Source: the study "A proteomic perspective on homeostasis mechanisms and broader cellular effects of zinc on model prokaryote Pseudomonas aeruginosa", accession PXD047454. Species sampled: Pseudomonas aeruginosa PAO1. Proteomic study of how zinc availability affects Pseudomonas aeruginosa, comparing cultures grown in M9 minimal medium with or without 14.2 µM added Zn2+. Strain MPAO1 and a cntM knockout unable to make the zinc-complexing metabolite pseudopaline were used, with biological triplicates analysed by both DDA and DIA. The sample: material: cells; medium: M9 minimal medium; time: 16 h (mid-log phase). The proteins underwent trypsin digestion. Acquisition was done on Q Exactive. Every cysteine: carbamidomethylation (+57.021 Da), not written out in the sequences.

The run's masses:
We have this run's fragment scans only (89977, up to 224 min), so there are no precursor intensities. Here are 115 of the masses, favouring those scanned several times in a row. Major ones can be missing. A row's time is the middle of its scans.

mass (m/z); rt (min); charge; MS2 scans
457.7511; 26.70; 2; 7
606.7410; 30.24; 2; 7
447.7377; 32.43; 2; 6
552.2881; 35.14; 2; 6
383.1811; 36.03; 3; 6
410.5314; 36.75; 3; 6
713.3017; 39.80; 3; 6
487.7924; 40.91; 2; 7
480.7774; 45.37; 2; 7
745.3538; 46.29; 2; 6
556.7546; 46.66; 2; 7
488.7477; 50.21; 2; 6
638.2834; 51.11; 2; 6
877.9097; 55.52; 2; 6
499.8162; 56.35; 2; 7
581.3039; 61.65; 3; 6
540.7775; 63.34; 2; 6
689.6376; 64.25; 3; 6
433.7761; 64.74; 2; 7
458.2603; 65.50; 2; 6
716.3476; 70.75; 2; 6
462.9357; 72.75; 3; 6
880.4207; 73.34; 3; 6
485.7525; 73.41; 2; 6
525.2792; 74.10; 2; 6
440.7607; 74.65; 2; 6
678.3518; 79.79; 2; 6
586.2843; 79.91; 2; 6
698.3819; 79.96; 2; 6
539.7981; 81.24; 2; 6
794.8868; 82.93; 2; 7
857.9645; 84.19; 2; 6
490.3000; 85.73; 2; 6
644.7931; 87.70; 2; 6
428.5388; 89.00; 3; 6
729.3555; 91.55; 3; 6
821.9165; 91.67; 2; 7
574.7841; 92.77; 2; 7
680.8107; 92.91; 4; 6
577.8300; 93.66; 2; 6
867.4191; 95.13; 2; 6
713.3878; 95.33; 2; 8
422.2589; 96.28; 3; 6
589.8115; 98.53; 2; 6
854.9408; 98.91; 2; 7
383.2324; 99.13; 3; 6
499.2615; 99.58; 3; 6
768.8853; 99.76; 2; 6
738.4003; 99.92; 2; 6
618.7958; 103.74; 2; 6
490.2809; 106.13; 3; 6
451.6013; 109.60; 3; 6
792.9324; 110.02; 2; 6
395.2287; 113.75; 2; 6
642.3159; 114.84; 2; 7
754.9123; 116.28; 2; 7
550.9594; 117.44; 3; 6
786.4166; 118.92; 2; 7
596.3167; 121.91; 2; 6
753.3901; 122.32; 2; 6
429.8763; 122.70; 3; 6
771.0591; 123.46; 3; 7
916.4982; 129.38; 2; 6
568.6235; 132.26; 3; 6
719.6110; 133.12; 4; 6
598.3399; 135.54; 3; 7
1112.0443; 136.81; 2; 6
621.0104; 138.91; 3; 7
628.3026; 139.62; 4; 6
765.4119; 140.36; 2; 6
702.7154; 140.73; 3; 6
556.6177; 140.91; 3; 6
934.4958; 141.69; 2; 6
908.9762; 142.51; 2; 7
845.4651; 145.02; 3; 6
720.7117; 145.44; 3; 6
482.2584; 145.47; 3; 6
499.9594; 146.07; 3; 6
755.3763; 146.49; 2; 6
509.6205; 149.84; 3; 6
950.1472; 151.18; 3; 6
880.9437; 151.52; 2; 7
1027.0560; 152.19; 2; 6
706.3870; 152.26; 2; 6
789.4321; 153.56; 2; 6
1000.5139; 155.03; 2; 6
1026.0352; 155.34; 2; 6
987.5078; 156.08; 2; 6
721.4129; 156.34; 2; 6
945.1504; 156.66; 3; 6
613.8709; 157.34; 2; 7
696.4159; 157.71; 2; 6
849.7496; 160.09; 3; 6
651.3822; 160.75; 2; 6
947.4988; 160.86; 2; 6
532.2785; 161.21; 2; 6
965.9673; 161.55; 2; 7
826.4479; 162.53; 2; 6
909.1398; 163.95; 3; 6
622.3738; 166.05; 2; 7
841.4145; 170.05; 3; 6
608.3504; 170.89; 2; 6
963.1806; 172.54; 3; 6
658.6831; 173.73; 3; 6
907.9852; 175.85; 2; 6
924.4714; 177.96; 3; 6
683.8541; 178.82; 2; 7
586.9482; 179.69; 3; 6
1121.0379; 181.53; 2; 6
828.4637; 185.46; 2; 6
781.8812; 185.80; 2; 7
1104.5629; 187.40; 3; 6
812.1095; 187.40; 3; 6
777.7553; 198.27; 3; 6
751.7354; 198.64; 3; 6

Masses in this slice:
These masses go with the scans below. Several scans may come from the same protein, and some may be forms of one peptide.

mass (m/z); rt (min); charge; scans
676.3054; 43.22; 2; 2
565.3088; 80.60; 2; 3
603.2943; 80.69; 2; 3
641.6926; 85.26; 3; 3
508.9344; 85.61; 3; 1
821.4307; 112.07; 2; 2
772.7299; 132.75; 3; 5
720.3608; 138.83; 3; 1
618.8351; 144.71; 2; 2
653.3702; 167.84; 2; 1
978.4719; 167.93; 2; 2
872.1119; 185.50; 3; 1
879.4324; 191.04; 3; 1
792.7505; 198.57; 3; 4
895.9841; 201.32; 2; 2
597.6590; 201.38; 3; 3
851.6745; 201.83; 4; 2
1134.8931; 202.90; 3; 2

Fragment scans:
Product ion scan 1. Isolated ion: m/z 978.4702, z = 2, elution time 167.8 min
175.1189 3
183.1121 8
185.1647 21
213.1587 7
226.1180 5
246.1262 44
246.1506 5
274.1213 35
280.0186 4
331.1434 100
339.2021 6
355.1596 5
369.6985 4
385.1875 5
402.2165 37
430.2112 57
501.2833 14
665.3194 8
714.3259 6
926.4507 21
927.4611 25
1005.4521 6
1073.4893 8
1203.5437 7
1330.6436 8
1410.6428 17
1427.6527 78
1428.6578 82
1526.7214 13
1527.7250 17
Sequences that fit:
- CLGVVPQEFNFNQFEK, good
Fragment annotation:
* 226.1180 = internal PQ
* 246.1262 = a2
* 274.1213 = b2
* 331.1434 = b3
* 355.1596 = internal PQE
* 402.2165 = a4
* 430.2112 = b4
* 665.3194 = y5
* 714.3259 = y11^2+
* 926.4507 = y7
* 927.4611 = y7 iso1
* 1073.4893 = y8
* 1410.6428 = y11-NH3
* 1427.6527 = y11
* 1428.6578 = y11 iso1
* 1526.7214 = y12
* 1527.7250 = y12 iso1

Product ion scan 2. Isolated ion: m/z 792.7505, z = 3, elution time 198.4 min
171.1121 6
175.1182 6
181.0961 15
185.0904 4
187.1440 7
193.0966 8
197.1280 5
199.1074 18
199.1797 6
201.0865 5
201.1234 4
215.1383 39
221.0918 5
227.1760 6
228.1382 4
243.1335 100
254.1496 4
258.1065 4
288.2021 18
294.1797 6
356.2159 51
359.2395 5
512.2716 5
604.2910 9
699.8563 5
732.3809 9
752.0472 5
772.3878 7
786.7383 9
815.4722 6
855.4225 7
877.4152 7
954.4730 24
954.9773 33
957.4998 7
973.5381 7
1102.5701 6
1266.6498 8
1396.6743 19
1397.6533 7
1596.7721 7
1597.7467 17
Sequences that fit:
- LELLPTIAEMYEQLKAEQEK, firm
Fragment annotation:
* 171.1121 = internal PT-CO
* 181.0961 = internal PT-H2O
* 199.1074 = internal PT
* 199.1797 = internal LL-CO
* 201.0865 = internal AE
* 215.1383 = a2
* 227.1760 = internal LL
* 243.1335 = b2
* 258.1065 = internal EQ
* 356.2159 = b3
* 512.2716 = internal PTIAE
* 604.2910 = y5
* 732.3809 = y6
* 786.7383 = precursor-H2O^3+
* 855.4225 = y14^2+
* 954.4730 = y16^2+
* 954.9773 = y16^2+ iso1
* 973.5381 = y8
* 1102.5701 = y9
* 1396.6743 = y11

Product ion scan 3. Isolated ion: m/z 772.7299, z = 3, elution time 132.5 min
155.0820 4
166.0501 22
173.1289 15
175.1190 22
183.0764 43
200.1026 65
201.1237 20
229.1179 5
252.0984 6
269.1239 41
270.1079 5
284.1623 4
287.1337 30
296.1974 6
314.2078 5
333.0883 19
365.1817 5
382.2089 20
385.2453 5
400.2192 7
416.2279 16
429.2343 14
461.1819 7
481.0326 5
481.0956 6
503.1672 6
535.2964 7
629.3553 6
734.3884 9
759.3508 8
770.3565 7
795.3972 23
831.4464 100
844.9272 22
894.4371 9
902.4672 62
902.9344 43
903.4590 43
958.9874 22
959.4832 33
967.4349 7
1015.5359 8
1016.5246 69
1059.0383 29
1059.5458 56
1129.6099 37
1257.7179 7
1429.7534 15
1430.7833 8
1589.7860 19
Sequences that fit:
- AQSLIDVCGDKLNAPAQNFVR, firm
Fragment annotation:
* 173.1289 = internal SL-CO
* 175.1190 = y1
* 183.0764 = b2-NH3
* 200.1026 = b2
* 201.1237 = internal SL
* 229.1179 = internal ID
* 269.1239 = b3-H2O
* 270.1079 = b3-NH3
* 287.1337 = b3
* 296.1974 = internal SLI-H2O
* 314.2078 = internal SLI
* 333.0883 = internal CGD
* 382.2089 = b4-H2O
* 400.2192 = b4
* 416.2279 = y7^2+
* 429.2343 = internal SLID
* 461.1819 = internal CGDK
* 535.2964 = y4
* 629.3553 = y11^2+
* 734.3884 = y6
* 795.3972 = y14^2+
* 831.4464 = y7
* 844.9272 = y15^2+
* 958.9874 = y17^2+
* 959.4832 = y17^2+ iso1
* 1015.5359 = y18^2+
* 1016.5246 = y9
* 1059.0383 = y19^2+
* 1059.5458 = y19^2+ iso1
* 1129.6099 = y10
* 1257.7179 = y11
* 1429.7534 = y13
* 1589.7860 = y14

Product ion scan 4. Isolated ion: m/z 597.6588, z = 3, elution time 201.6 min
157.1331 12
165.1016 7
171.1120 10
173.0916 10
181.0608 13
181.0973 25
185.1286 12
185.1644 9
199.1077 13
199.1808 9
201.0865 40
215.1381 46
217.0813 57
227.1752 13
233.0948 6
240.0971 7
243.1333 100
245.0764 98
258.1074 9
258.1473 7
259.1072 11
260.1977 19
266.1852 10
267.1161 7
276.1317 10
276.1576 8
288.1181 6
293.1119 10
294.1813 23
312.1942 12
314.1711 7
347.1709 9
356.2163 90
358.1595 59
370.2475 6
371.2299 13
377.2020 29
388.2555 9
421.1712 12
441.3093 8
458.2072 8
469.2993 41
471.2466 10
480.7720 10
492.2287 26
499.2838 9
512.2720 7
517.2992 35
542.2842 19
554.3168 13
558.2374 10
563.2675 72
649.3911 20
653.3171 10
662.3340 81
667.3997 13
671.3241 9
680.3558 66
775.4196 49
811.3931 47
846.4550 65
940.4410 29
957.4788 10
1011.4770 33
Compared with scan 2, the neutral mass is about 585.28 Da lighter. Shared peaks include that scan's b2 and b3. Moved by the same mass: that scan's y8 to 388.2555 (y3 here), y9 to 517.2992 (y4 here), y11 to 811.3931 (y6 here).
Sequences that fit:
- LELLPTIAEMYEQLK, firm
Fragment annotation:
* 215.1381 = a2
* 243.1333 = b2
* 260.1977 = y2
* 314.1711 = internal IAE
* 356.2163 = b3
* 371.2299 = y3-NH3
* 388.2555 = y3
* 421.1712 = internal YEQ
* 469.2993 = b4
* 499.2838 = y4-H2O
* 512.2720 = internal PTIAE
* 517.2992 = y4
* 649.3911 = b6-H2O
* 653.3171 = y11-NH3^2+
* 667.3997 = b6
* 680.3558 = y5
* 811.3931 = y6
* 940.4410 = y7
* 1011.4770 = y8
Likely also present: DELLAEFQALVADTEK/3 at m/z 597.97, with b2 245.0764, b3 358.1595, y3 377.2020, b4 471.2466, y4 492.2287, y5 563.2675, y6 662.3340, b6 671.3241, y7 775.4196, y8 846.4550

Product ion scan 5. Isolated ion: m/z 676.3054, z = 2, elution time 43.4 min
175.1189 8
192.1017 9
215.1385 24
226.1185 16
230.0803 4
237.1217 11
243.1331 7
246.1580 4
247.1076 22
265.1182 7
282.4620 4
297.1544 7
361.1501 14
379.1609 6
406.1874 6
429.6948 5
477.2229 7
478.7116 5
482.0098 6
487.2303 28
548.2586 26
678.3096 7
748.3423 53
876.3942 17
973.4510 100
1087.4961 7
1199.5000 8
Sequences that fit:
- YTNPQAEAACAR, firm
Fragment annotation:
* 175.1189 = y1
* 226.1185 = internal PQ
* 237.1217 = a2
* 246.1580 = y2
* 247.1076 = b2-H2O
* 265.1182 = b2
* 297.1544 = internal PQA
* 361.1501 = b3-H2O
* 379.1609 = b3
* 406.1874 = y3
* 429.6948 = y8-H2O^2+
* 477.2229 = y4
* 478.7116 = y9-NH3^2+
* 487.2303 = y9^2+
* 548.2586 = y5
* 748.3423 = y7
* 876.3942 = y8
* 973.4510 = y9
* 1087.4961 = y10

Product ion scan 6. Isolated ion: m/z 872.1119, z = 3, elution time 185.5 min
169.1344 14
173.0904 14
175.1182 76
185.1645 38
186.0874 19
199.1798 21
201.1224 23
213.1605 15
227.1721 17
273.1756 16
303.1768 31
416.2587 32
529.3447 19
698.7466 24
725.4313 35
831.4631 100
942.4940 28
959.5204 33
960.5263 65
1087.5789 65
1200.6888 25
Sequences that fit:
- NANDGISLAQTAEGALQQSTNILQR with an M+1 precursor, good
Fragment annotation:
* 173.0904 = internal TA
* 175.1182 = y1
* 186.0874 = b2
* 199.1798 = internal IL-CO
* 201.1224 = internal IS
* 227.1721 = internal IL
* 303.1768 = y2
* 416.2587 = y3
* 529.3447 = y4
* 831.4631 = y7
* 942.4940 = y8-NH3
* 959.5204 = y8
* 960.5263 = y8 iso1
* 1087.5789 = y9

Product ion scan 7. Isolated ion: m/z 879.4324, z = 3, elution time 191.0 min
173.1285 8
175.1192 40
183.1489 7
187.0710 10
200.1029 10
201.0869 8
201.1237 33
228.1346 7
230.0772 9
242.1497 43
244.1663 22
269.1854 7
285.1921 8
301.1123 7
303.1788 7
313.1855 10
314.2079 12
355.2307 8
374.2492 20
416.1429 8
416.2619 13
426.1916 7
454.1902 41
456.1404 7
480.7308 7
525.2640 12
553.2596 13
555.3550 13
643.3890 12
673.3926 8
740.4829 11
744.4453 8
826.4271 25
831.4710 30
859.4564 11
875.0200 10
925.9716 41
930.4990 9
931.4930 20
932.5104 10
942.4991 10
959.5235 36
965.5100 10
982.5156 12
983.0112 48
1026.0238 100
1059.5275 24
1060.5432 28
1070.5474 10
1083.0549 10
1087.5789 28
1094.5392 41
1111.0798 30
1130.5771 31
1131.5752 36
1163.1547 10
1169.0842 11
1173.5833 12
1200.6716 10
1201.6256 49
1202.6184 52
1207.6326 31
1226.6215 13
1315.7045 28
Sequences that fit:
- NANDGISIAQTAEGALQESTNILQR, carrying a sodium ion in place of a proton (+21.982 Da) at an undetermined site, tentative
- LEEHLRSEM[+15.9949]DAELARTADHLQR, speculative
Another sequence also explains some of the peaks.
Fragment annotation, taking the likeliest candidate:
* 175.1192 = y1
* 303.1788 = y2
* 416.2619 = y3
* 643.3890 = y5
* 744.4453 = y6
* 831.4710 = y7
* 942.4991 = y8-H2O
* 983.0112 = y18^2+
* 1070.5474 = y9-H2O
* 1083.0549 = y20^2+
* 1169.0842 = y22^2+

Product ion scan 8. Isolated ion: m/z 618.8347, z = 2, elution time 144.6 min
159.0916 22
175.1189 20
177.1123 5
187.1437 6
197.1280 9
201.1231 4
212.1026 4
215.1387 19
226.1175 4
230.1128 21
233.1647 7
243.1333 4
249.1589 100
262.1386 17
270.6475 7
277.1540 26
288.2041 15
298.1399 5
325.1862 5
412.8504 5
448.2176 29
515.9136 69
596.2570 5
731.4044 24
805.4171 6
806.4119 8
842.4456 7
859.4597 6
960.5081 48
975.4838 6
Sequences that fit:
- YLTQLGLWDK, firm
Fragment annotation:
* 159.0916 = immonium W
* 187.1437 = internal LT-CO
* 197.1280 = internal LT-H2O
* 212.1026 = internal TQ-H2O
* 215.1387 = internal LT
* 230.1128 = internal TQ
* 249.1589 = a2
* 262.1386 = y2
* 277.1540 = b2
* 448.2176 = y3
* 731.4044 = y6
* 842.4456 = y7-NH3
* 859.4597 = y7
* 960.5081 = y8

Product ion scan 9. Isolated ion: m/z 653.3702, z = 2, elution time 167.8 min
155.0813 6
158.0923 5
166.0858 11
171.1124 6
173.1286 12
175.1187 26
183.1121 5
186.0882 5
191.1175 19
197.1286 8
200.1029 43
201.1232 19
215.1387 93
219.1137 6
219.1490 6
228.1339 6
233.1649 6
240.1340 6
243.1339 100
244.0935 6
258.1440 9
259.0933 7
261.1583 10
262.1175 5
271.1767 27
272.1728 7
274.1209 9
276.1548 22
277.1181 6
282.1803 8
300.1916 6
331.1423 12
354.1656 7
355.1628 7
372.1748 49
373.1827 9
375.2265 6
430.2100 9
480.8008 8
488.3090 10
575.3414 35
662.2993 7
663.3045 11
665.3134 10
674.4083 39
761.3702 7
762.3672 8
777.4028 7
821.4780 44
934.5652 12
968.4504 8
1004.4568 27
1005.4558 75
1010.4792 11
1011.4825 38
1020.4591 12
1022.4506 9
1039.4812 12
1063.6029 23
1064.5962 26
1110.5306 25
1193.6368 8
Sequences that fit:
- LEELFVSLVEK, firm
Fragment annotation:
* 173.1286 = internal SL-CO
* 183.1121 = internal SL-H2O
* 201.1232 = internal SL
* 215.1387 = a2
* 233.1649 = internal LF-CO
* 243.1339 = b2
* 258.1440 = y2-H2O
* 259.0933 = internal EE
* 261.1583 = internal LF
* 276.1548 = y2
* 282.1803 = internal VSL-H2O
* 300.1916 = internal VSL
* 354.1656 = b3-H2O
* 372.1748 = b3
* 375.2265 = y3
* 488.3090 = y4
* 575.3414 = y5
* 674.4083 = y6
* 821.4780 = y7
* 934.5652 = y8
* 1063.6029 = y9

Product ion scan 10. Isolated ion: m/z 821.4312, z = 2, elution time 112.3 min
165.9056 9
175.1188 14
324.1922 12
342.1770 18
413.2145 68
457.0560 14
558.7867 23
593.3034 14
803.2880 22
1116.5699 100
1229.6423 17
Sequences that fit:
- NVQALPPTLDGYPTR, good
Fragment annotation:
* 175.1188 = y1
* 342.1770 = b3
* 413.2145 = b4
* 558.7867 = y10^2+
* 593.3034 = y5
* 1116.5699 = y10
* 1229.6423 = y11

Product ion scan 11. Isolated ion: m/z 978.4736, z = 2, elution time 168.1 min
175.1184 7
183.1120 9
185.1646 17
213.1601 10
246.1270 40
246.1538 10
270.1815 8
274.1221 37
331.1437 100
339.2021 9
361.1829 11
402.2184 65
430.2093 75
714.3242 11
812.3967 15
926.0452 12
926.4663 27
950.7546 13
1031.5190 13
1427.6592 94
The same precursor as scan 1 and at about the same time. Shared peaks include scan 1's b2, b3, b4, y11 and y11^2+.
Sequences that fit:
- CLGVVPQEFNFNQFEK, good
Fragment annotation:
* 246.1270 = a2
* 270.1815 = internal LGV
* 274.1221 = b2
* 331.1437 = b3
* 402.2184 = a4
* 430.2093 = b4
* 714.3242 = y11^2+
* 812.3967 = y6
* 1427.6592 = y11

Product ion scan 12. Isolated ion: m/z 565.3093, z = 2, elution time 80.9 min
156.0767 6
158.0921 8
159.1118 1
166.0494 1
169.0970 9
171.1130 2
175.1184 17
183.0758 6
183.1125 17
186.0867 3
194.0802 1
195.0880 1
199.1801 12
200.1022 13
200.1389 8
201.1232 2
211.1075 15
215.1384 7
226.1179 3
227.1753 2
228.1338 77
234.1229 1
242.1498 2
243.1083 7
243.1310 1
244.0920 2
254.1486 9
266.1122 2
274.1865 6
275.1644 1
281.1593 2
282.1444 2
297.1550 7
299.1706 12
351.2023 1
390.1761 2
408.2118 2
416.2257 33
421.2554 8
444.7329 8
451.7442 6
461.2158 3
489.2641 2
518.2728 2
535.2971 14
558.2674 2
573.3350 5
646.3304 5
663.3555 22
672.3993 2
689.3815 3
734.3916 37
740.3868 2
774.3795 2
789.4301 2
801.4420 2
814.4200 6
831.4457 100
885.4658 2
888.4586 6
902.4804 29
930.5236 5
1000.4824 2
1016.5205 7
Compared with scan 3, this peptide measures about 1186.56 Da lighter. The peaks in common include that scan's y1, y4, y6, y7, y7^2+ and y9.
Sequences that fit:
- LNAPAQNFVR, firm
Fragment annotation:
* 158.0921 = y1-NH3
* 169.0970 = internal AP
* 175.1184 = y1
* 186.0867 = internal NA
* 200.1022 = internal AQ
* 200.1389 = a2
* 211.1075 = b2-NH3
* 228.1338 = b2
* 243.1083 = internal QN
* 274.1865 = y2
* 281.1593 = b3-H2O
* 282.1444 = b3-NH3
* 297.1550 = internal PAQ
* 299.1706 = b3
* 390.1761 = internal QNF
* 416.2257 = y7^2+
* 421.2554 = y3
* 451.7442 = y8^2+
* 461.2158 = internal AQNF
* 518.2728 = y4-NH3
* 535.2971 = y4
* 558.2674 = internal PAQNF
* 646.3304 = y5-NH3
* 663.3555 = y5
* 734.3916 = y6
* 814.4200 = y7-NH3
* 831.4457 = y7
* 902.4804 = y8
* 1016.5205 = y9

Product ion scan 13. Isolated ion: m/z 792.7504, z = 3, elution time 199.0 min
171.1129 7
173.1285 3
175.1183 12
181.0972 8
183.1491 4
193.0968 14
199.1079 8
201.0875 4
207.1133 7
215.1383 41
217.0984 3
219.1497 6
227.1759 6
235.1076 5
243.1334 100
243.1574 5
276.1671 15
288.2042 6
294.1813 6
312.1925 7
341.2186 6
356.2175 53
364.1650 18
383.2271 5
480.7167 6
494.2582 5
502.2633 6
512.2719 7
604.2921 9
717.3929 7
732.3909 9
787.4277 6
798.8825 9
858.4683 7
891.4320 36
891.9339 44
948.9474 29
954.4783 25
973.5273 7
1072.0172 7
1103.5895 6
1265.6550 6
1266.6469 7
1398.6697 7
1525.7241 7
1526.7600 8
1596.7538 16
Same precursor as scan 2. Recurring here: that scan's b2, b3, y5, y6, y8 and y16^2+.
Sequences that fit:
- LELLPTIAEMYEQLKAEQEK, good
Fragment annotation:
* 171.1129 = internal PT-CO
* 181.0972 = internal PT-H2O
* 199.1079 = internal PT
* 201.0875 = internal AE
* 215.1383 = a2
* 227.1759 = internal LL
* 243.1334 = b2
* 294.1813 = internal LPT-H2O
* 312.1925 = internal LPT
* 356.2175 = b3
* 383.2271 = internal PTIA
* 512.2719 = internal PTIAE
* 604.2921 = y5
* 732.3909 = y6
* 798.8825 = y13^2+
* 954.4783 = y16^2+
* 973.5273 = y8
* 1265.6550 = y10
* 1525.7241 = y12
* 1596.7538 = y13

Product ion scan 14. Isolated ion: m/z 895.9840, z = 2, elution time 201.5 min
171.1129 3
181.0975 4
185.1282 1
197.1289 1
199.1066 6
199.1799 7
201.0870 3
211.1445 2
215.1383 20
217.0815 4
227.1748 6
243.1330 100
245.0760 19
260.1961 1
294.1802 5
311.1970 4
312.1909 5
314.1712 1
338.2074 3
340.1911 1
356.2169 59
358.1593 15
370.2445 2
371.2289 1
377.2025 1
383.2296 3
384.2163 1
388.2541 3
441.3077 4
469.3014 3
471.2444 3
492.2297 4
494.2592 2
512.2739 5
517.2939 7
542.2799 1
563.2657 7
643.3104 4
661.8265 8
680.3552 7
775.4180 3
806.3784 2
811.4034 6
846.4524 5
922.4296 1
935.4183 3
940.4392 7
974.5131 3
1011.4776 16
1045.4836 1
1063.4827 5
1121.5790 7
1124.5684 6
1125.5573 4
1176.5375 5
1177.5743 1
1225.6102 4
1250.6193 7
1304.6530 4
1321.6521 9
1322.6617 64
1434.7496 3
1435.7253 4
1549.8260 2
Same neutral mass as scan 4, at another charge and at about the same time. Shared peaks include that scan's b4, y2, y3, y4, y5, y6, y7 and y8.
Sequences that fit:
- LELLPTIAEMYEQLK, firm
Fragment annotation:
* 171.1129 = internal PT-CO
* 181.0975 = internal PT-H2O
* 185.1282 = internal IA
* 199.1066 = internal PT
* 199.1799 = internal LL-CO
* 201.0870 = internal AE
* 211.1445 = internal LP
* 215.1383 = a2
* 227.1748 = internal LL
* 243.1330 = b2
* 260.1961 = y2
* 294.1802 = internal LPT-H2O
* 312.1909 = internal LPT
* 314.1712 = internal IAE
* 338.2074 = b3-H2O
* 356.2169 = b3
* 370.2445 = y3-H2O
* 371.2289 = y3-NH3
* 383.2296 = internal PTIA
* 388.2541 = y3
* 441.3077 = a4
* 469.3014 = b4
* 517.2939 = y4
* 643.3104 = internal PTIAEM
* 661.8265 = y11^2+
* 680.3552 = y5
* 811.4034 = y6
* 922.4296 = y7-H2O
* 940.4392 = y7
* 1011.4776 = y8
* 1124.5684 = y9
* 1225.6102 = y10
* 1304.6530 = y11-H2O
* 1322.6617 = y11
Likely also present: DELLAEFQALVADTEK/2 at m/z 896.45, with b2 245.0760, b3 358.1593, y3 377.2025, b4 471.2444, y4 492.2297, b5 542.2799, y5 563.2657, y7 775.4180, y8 846.4524, y9 974.5131, y10 1121.5790, y11 1250.6193, y12 1321.6521, y13 1434.7496

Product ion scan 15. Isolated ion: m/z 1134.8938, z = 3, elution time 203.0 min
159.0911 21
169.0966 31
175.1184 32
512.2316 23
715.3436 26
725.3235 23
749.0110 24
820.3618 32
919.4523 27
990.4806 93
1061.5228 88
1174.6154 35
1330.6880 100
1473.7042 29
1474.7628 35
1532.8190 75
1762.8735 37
Sequences that fit:
- AAFEYAQAHQQLADWSAALGVLAAVSQDDTVR, tentative
Fragment annotation:
* 159.0911 = immonium W
* 175.1184 = y1
* 715.3436 = b13^2+
* 919.4523 = y8
* 990.4806 = y9
* 1061.5228 = y10
* 1174.6154 = y11
* 1330.6880 = y13

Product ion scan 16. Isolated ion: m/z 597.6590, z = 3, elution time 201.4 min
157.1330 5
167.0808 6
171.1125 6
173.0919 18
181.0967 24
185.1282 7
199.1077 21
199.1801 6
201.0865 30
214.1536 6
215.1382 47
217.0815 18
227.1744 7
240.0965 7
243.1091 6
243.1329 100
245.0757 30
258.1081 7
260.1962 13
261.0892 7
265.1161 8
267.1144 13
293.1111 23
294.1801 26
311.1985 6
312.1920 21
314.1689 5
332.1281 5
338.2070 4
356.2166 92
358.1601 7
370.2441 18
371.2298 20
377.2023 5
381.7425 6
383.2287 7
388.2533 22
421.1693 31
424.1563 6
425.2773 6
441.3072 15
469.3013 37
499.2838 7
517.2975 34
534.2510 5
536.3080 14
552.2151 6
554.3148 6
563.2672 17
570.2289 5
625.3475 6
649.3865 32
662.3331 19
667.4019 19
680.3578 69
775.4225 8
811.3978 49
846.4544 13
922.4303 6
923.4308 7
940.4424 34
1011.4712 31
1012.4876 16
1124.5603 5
Same precursor as scan 4 and at about the same time. The peaks in common include scan 4's b6, y2, y3, y4, y5, y6, y7 and y8.
Sequences that fit:
- LELLPTIAEMYEQLK, firm
Fragment annotation:
* 157.1330 = internal IA-CO
* 171.1125 = internal PT-CO
* 173.0919 = internal AE-CO
* 181.0967 = internal PT-H2O
* 185.1282 = internal IA
* 199.1077 = internal PT
* 199.1801 = internal LL-CO
* 201.0865 = internal AE
* 215.1382 = a2
* 227.1744 = internal LL
* 240.0965 = internal EQ-H2O
* 243.1329 = b2
* 258.1081 = internal EQ
* 260.1962 = y2
* 261.0892 = internal EM
* 265.1161 = internal YE-CO
* 293.1111 = internal YE
* 294.1801 = internal LPT-H2O
* 312.1920 = internal LPT
* 314.1689 = internal IAE
* 332.1281 = internal AEM
* 338.2070 = b3-H2O
* 356.2166 = b3
* 370.2441 = y3-H2O
* 371.2298 = y3-NH3
* 383.2287 = internal PTIA
* 388.2533 = y3
* 421.1693 = internal YEQ
* 425.2773 = internal LLPT
* 441.3072 = a4
* 469.3013 = b4
* 499.2838 = y4-H2O
* 517.2975 = y4
* 534.2510 = internal YEQL
* 649.3865 = b6-H2O
* 667.4019 = b6
* 680.3578 = y5
* 811.3978 = y6
* 922.4303 = y7-H2O
* 923.4308 = y7-H2O iso1
* 940.4424 = y7
* 1011.4712 = y8
* 1124.5603 = y9
Likely also present: DELLAEFQALVADTEK/3 at m/z 597.97, with b2 245.0757, b3 358.1601, y3 377.2023, y5 563.2672, y6 662.3331, y8 846.4544

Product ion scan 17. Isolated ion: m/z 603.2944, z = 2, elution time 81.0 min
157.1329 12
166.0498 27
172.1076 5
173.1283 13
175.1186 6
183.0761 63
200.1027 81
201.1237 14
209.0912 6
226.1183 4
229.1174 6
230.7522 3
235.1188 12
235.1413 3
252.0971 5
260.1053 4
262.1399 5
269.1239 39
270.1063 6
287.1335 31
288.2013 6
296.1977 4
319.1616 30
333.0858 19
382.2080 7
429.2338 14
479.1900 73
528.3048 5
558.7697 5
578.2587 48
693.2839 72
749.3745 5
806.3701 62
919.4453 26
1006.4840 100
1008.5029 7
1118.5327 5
Against scan 3, this peptide measures about 1110.59 Da lighter. Recurring here: that scan's b2 and b3. Moved by the same mass: scan 3's y13 to 319.1616 (y3 here), y14 to 479.1900 (y4 here).
Sequences that fit:
- AQSLIDVCGDK, firm
Fragment annotation:
* 172.1076 = a2
* 173.1283 = internal SL-CO
* 183.0761 = b2-NH3
* 200.1027 = b2
* 201.1237 = internal SL
* 229.1174 = internal ID
* 260.1053 = internal VC
* 262.1399 = y2
* 269.1239 = b3-H2O
* 270.1063 = b3-NH3
* 287.1335 = b3
* 319.1616 = y3
* 333.0858 = internal CGD
* 382.2080 = b4-H2O
* 429.2338 = internal SLID
* 479.1900 = y4
* 558.7697 = y10-H2O^2+
* 578.2587 = y5
* 693.2839 = y6
* 806.3701 = y7
* 919.4453 = y8
* 1006.4840 = y9

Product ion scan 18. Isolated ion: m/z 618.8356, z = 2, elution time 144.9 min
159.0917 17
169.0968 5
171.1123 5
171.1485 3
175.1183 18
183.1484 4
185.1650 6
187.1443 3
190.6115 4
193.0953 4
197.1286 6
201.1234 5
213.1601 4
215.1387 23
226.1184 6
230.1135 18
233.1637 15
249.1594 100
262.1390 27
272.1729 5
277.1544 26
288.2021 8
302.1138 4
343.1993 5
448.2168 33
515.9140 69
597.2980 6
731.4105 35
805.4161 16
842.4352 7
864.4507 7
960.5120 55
The same precursor as scan 8 and at about the same time. Shared peaks include that scan's b2, y2, y3, y6 and y8.
Sequences that fit:
- YLTQLGLWDK, good
Fragment annotation:
* 159.0917 = immonium W
* 171.1123 = internal LG
* 187.1443 = internal LT-CO
* 197.1286 = internal LT-H2O
* 215.1387 = internal LT
* 230.1135 = internal TQ
* 249.1594 = a2
* 262.1390 = y2
* 277.1544 = b2
* 302.1138 = internal WD
* 343.1993 = internal LTQ
* 448.2168 = y3
* 731.4105 = y6
* 842.4352 = y7-NH3
* 960.5120 = y8

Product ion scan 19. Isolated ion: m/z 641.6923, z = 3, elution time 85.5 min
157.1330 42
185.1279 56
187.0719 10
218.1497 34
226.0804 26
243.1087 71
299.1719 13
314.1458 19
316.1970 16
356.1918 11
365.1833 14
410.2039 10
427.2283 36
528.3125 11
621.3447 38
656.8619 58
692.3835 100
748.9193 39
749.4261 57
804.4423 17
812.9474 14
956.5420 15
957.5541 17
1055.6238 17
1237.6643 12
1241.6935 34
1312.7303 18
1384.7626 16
Sequences that fit:
- LANQIAAGEVVERPASVAK, firm
Fragment annotation:
* 157.1330 = a2
* 185.1279 = b2
* 187.0719 = internal GE
* 218.1497 = y2
* 243.1087 = internal NQ
* 299.1719 = b3
* 314.1458 = internal ANQ
* 356.1918 = internal NQI
* 410.2039 = b4-NH3
* 427.2283 = b4
* 528.3125 = y10^2+
* 621.3447 = y12^2+
* 656.8619 = y13^2+
* 692.3835 = y14^2+
* 748.9193 = y15^2+
* 749.4261 = y15^2+ iso1
* 804.4423 = y16-NH3^2+
* 812.9474 = y16^2+
* 956.5420 = y9
* 1055.6238 = y10
* 1241.6935 = y12
* 1312.7303 = y13

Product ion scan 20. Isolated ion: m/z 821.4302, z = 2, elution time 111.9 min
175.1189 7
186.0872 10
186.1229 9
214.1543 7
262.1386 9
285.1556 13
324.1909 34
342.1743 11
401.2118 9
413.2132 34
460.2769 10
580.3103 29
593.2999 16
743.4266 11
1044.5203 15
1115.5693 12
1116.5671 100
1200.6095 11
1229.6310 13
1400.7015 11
Same precursor as scan 10 and at about the same time. Shared peaks include that scan's b3, b4, y1, y5, y10 and y11.
Sequences that fit:
- NVQALPPTLDGYPTR, good
Fragment annotation:
* 175.1189 = y1
* 186.1229 = a2
* 342.1743 = b3
* 413.2132 = b4
* 593.2999 = y5
* 1116.5671 = y10
* 1229.6310 = y11

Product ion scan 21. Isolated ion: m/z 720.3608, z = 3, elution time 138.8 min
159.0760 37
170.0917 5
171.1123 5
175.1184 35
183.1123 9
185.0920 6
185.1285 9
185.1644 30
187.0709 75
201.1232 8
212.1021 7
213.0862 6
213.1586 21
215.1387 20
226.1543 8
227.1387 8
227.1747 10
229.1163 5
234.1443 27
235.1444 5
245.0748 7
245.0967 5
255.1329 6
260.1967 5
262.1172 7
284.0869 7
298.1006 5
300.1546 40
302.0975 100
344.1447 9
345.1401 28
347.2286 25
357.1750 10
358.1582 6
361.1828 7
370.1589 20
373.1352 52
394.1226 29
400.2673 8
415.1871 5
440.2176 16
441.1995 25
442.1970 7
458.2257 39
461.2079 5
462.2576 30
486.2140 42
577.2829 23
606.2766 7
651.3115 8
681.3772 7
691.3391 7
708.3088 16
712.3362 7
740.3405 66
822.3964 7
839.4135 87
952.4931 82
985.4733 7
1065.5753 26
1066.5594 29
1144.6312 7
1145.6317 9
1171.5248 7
Sequences that fit: unassigned
Part of the spectrum fits: GEDALIVYDDLSK/2 at m/z 719.36, with b2 187.0709, y2 234.1443, b3 302.0975, y3 347.2286, b4 373.1352, y4 462.2576, y5 577.2829, y7 839.4135, y8 952.4931, y9 1065.5753

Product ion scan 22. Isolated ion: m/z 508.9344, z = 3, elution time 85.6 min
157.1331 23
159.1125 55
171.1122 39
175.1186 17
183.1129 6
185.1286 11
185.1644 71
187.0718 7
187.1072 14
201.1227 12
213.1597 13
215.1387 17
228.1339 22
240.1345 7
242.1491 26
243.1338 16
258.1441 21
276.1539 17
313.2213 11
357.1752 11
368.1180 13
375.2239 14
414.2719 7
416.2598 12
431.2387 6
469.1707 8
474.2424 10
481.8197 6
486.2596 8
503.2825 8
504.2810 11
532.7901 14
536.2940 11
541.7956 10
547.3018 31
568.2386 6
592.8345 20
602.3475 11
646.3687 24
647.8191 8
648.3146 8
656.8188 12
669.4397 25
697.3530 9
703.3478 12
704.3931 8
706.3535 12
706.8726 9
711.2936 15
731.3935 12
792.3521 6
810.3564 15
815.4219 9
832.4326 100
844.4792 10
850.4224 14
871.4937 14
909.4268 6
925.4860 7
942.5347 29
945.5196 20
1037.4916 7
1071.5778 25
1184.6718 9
Sequences that fit:
- LVDDHTLEVQVEK, firm
Fragment annotation:
* 185.1644 = a2
* 213.1597 = b2
* 258.1441 = y2-H2O
* 276.1539 = y2
* 357.1752 = internal EVQ
* 368.1180 = internal DDH
* 375.2239 = y3
* 469.1707 = internal DDHT
* 486.2596 = y4-NH3
* 503.2825 = y4
* 532.7901 = y9-H2O^2+
* 541.7956 = y9^2+
* 602.3475 = y5
* 647.8191 = y11-H2O^2+
* 648.3146 = y11-NH3^2+
* 656.8188 = y11^2+
* 697.3530 = y12-H2O^2+
* 706.3535 = y12^2+
* 731.3935 = y6
* 844.4792 = y7
* 945.5196 = y8
Likely also present: LGAVIEASDVRPAVK/3 at m/z 508.96, with b2 171.1122, b3 242.1491, y4 414.2719, y6 669.4397, y8 871.4937, y9 942.5347, y10 1071.5778

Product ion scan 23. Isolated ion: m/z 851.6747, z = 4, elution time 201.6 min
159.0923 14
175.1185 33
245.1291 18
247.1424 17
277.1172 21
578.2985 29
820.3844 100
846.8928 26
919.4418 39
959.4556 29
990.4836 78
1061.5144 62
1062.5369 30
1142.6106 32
Sequences that fit:
- AAFEYAQAHQQLADWSAALGVLAAVSQDDTVR with an M+1 precursor, tentative
Fragment annotation:
* 159.0923 = immonium W
* 175.1185 = y1
* 277.1172 = internal FE
* 820.3844 = y7
* 919.4418 = y8
* 990.4836 = y9
* 1061.5144 = y10

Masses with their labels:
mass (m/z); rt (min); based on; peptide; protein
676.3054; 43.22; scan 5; YTNPQAEAACAR; Protein tas (Q9HVY1)
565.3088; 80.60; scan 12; LNAPAQNFVR; atpH
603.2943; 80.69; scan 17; AQSLIDVCGDK; atpH
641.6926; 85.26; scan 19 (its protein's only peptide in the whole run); LANQIAAGEVVERPASVAK; mutL (rests on one peptide)
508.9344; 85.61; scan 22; LVDDHTLEVQVEK; Probable ATP-binding component of ABC transporter (Q9I031)
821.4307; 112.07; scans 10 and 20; NVQALPPTLDGYPTR; Probable ATP-binding component of ABC transporter (Q9I031)
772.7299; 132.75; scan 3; AQSLIDVCGDKLNAPAQNFVR; atpH
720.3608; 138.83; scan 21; unassigned; -
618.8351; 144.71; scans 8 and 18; YLTQLGLWDK; Probable ATP-binding component of ABC transporter (Q9I031)
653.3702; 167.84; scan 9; LEELFVSLVEK; Probable ATP-binding component of ABC transporter (Q9I031)
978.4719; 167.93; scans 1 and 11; CLGVVPQEFNFNQFEK; Probable ATP-binding component of ABC transporter (Q9I031)
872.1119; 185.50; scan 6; NANDGISLAQTAEGALQQSTNILQR with an M+1 precursor; fliC
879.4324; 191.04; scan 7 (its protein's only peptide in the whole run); NANDGISIAQTAEGALQESTNILQR plus a sodium ion in place of a proton (+21.982 Da), site not determined (only a guess); Flagellin (P72127), if the peptide is right (rests on one peptide)
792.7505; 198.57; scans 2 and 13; LELLPTIAEMYEQLKAEQEK; atpH
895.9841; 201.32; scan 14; LELLPTIAEMYEQLK; atpH
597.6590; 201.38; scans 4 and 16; LELLPTIAEMYEQLK; atpH
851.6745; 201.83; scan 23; AAFEYAQAHQQLADWSAALGVLAAVSQDDTVR with an M+1 precursor (uncertain); atpH, if the peptide is right
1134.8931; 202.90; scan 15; AAFEYAQAHQQLADWSAALGVLAAVSQDDTVR (uncertain); atpH, if the peptide is right

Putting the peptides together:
- Scans 1, 8, 9, 10, 11, 18, 20 and 22: 5 peptides of Probable ATP-binding component of ABC transporter (PA2812, Q9I031). These scans cover residues 79-94, 120-129, 238-265 and 293-303 of its 310 residues.
- Scans 2, 3, 4, 12, 13, 14, 16 and 17: 5 peptides of ATP synthase subunit delta (atpH, Q9HT17). These scans cover residues 59-79 and 87-106 of its 178 residues. Scans 15 and 23 may belong here too.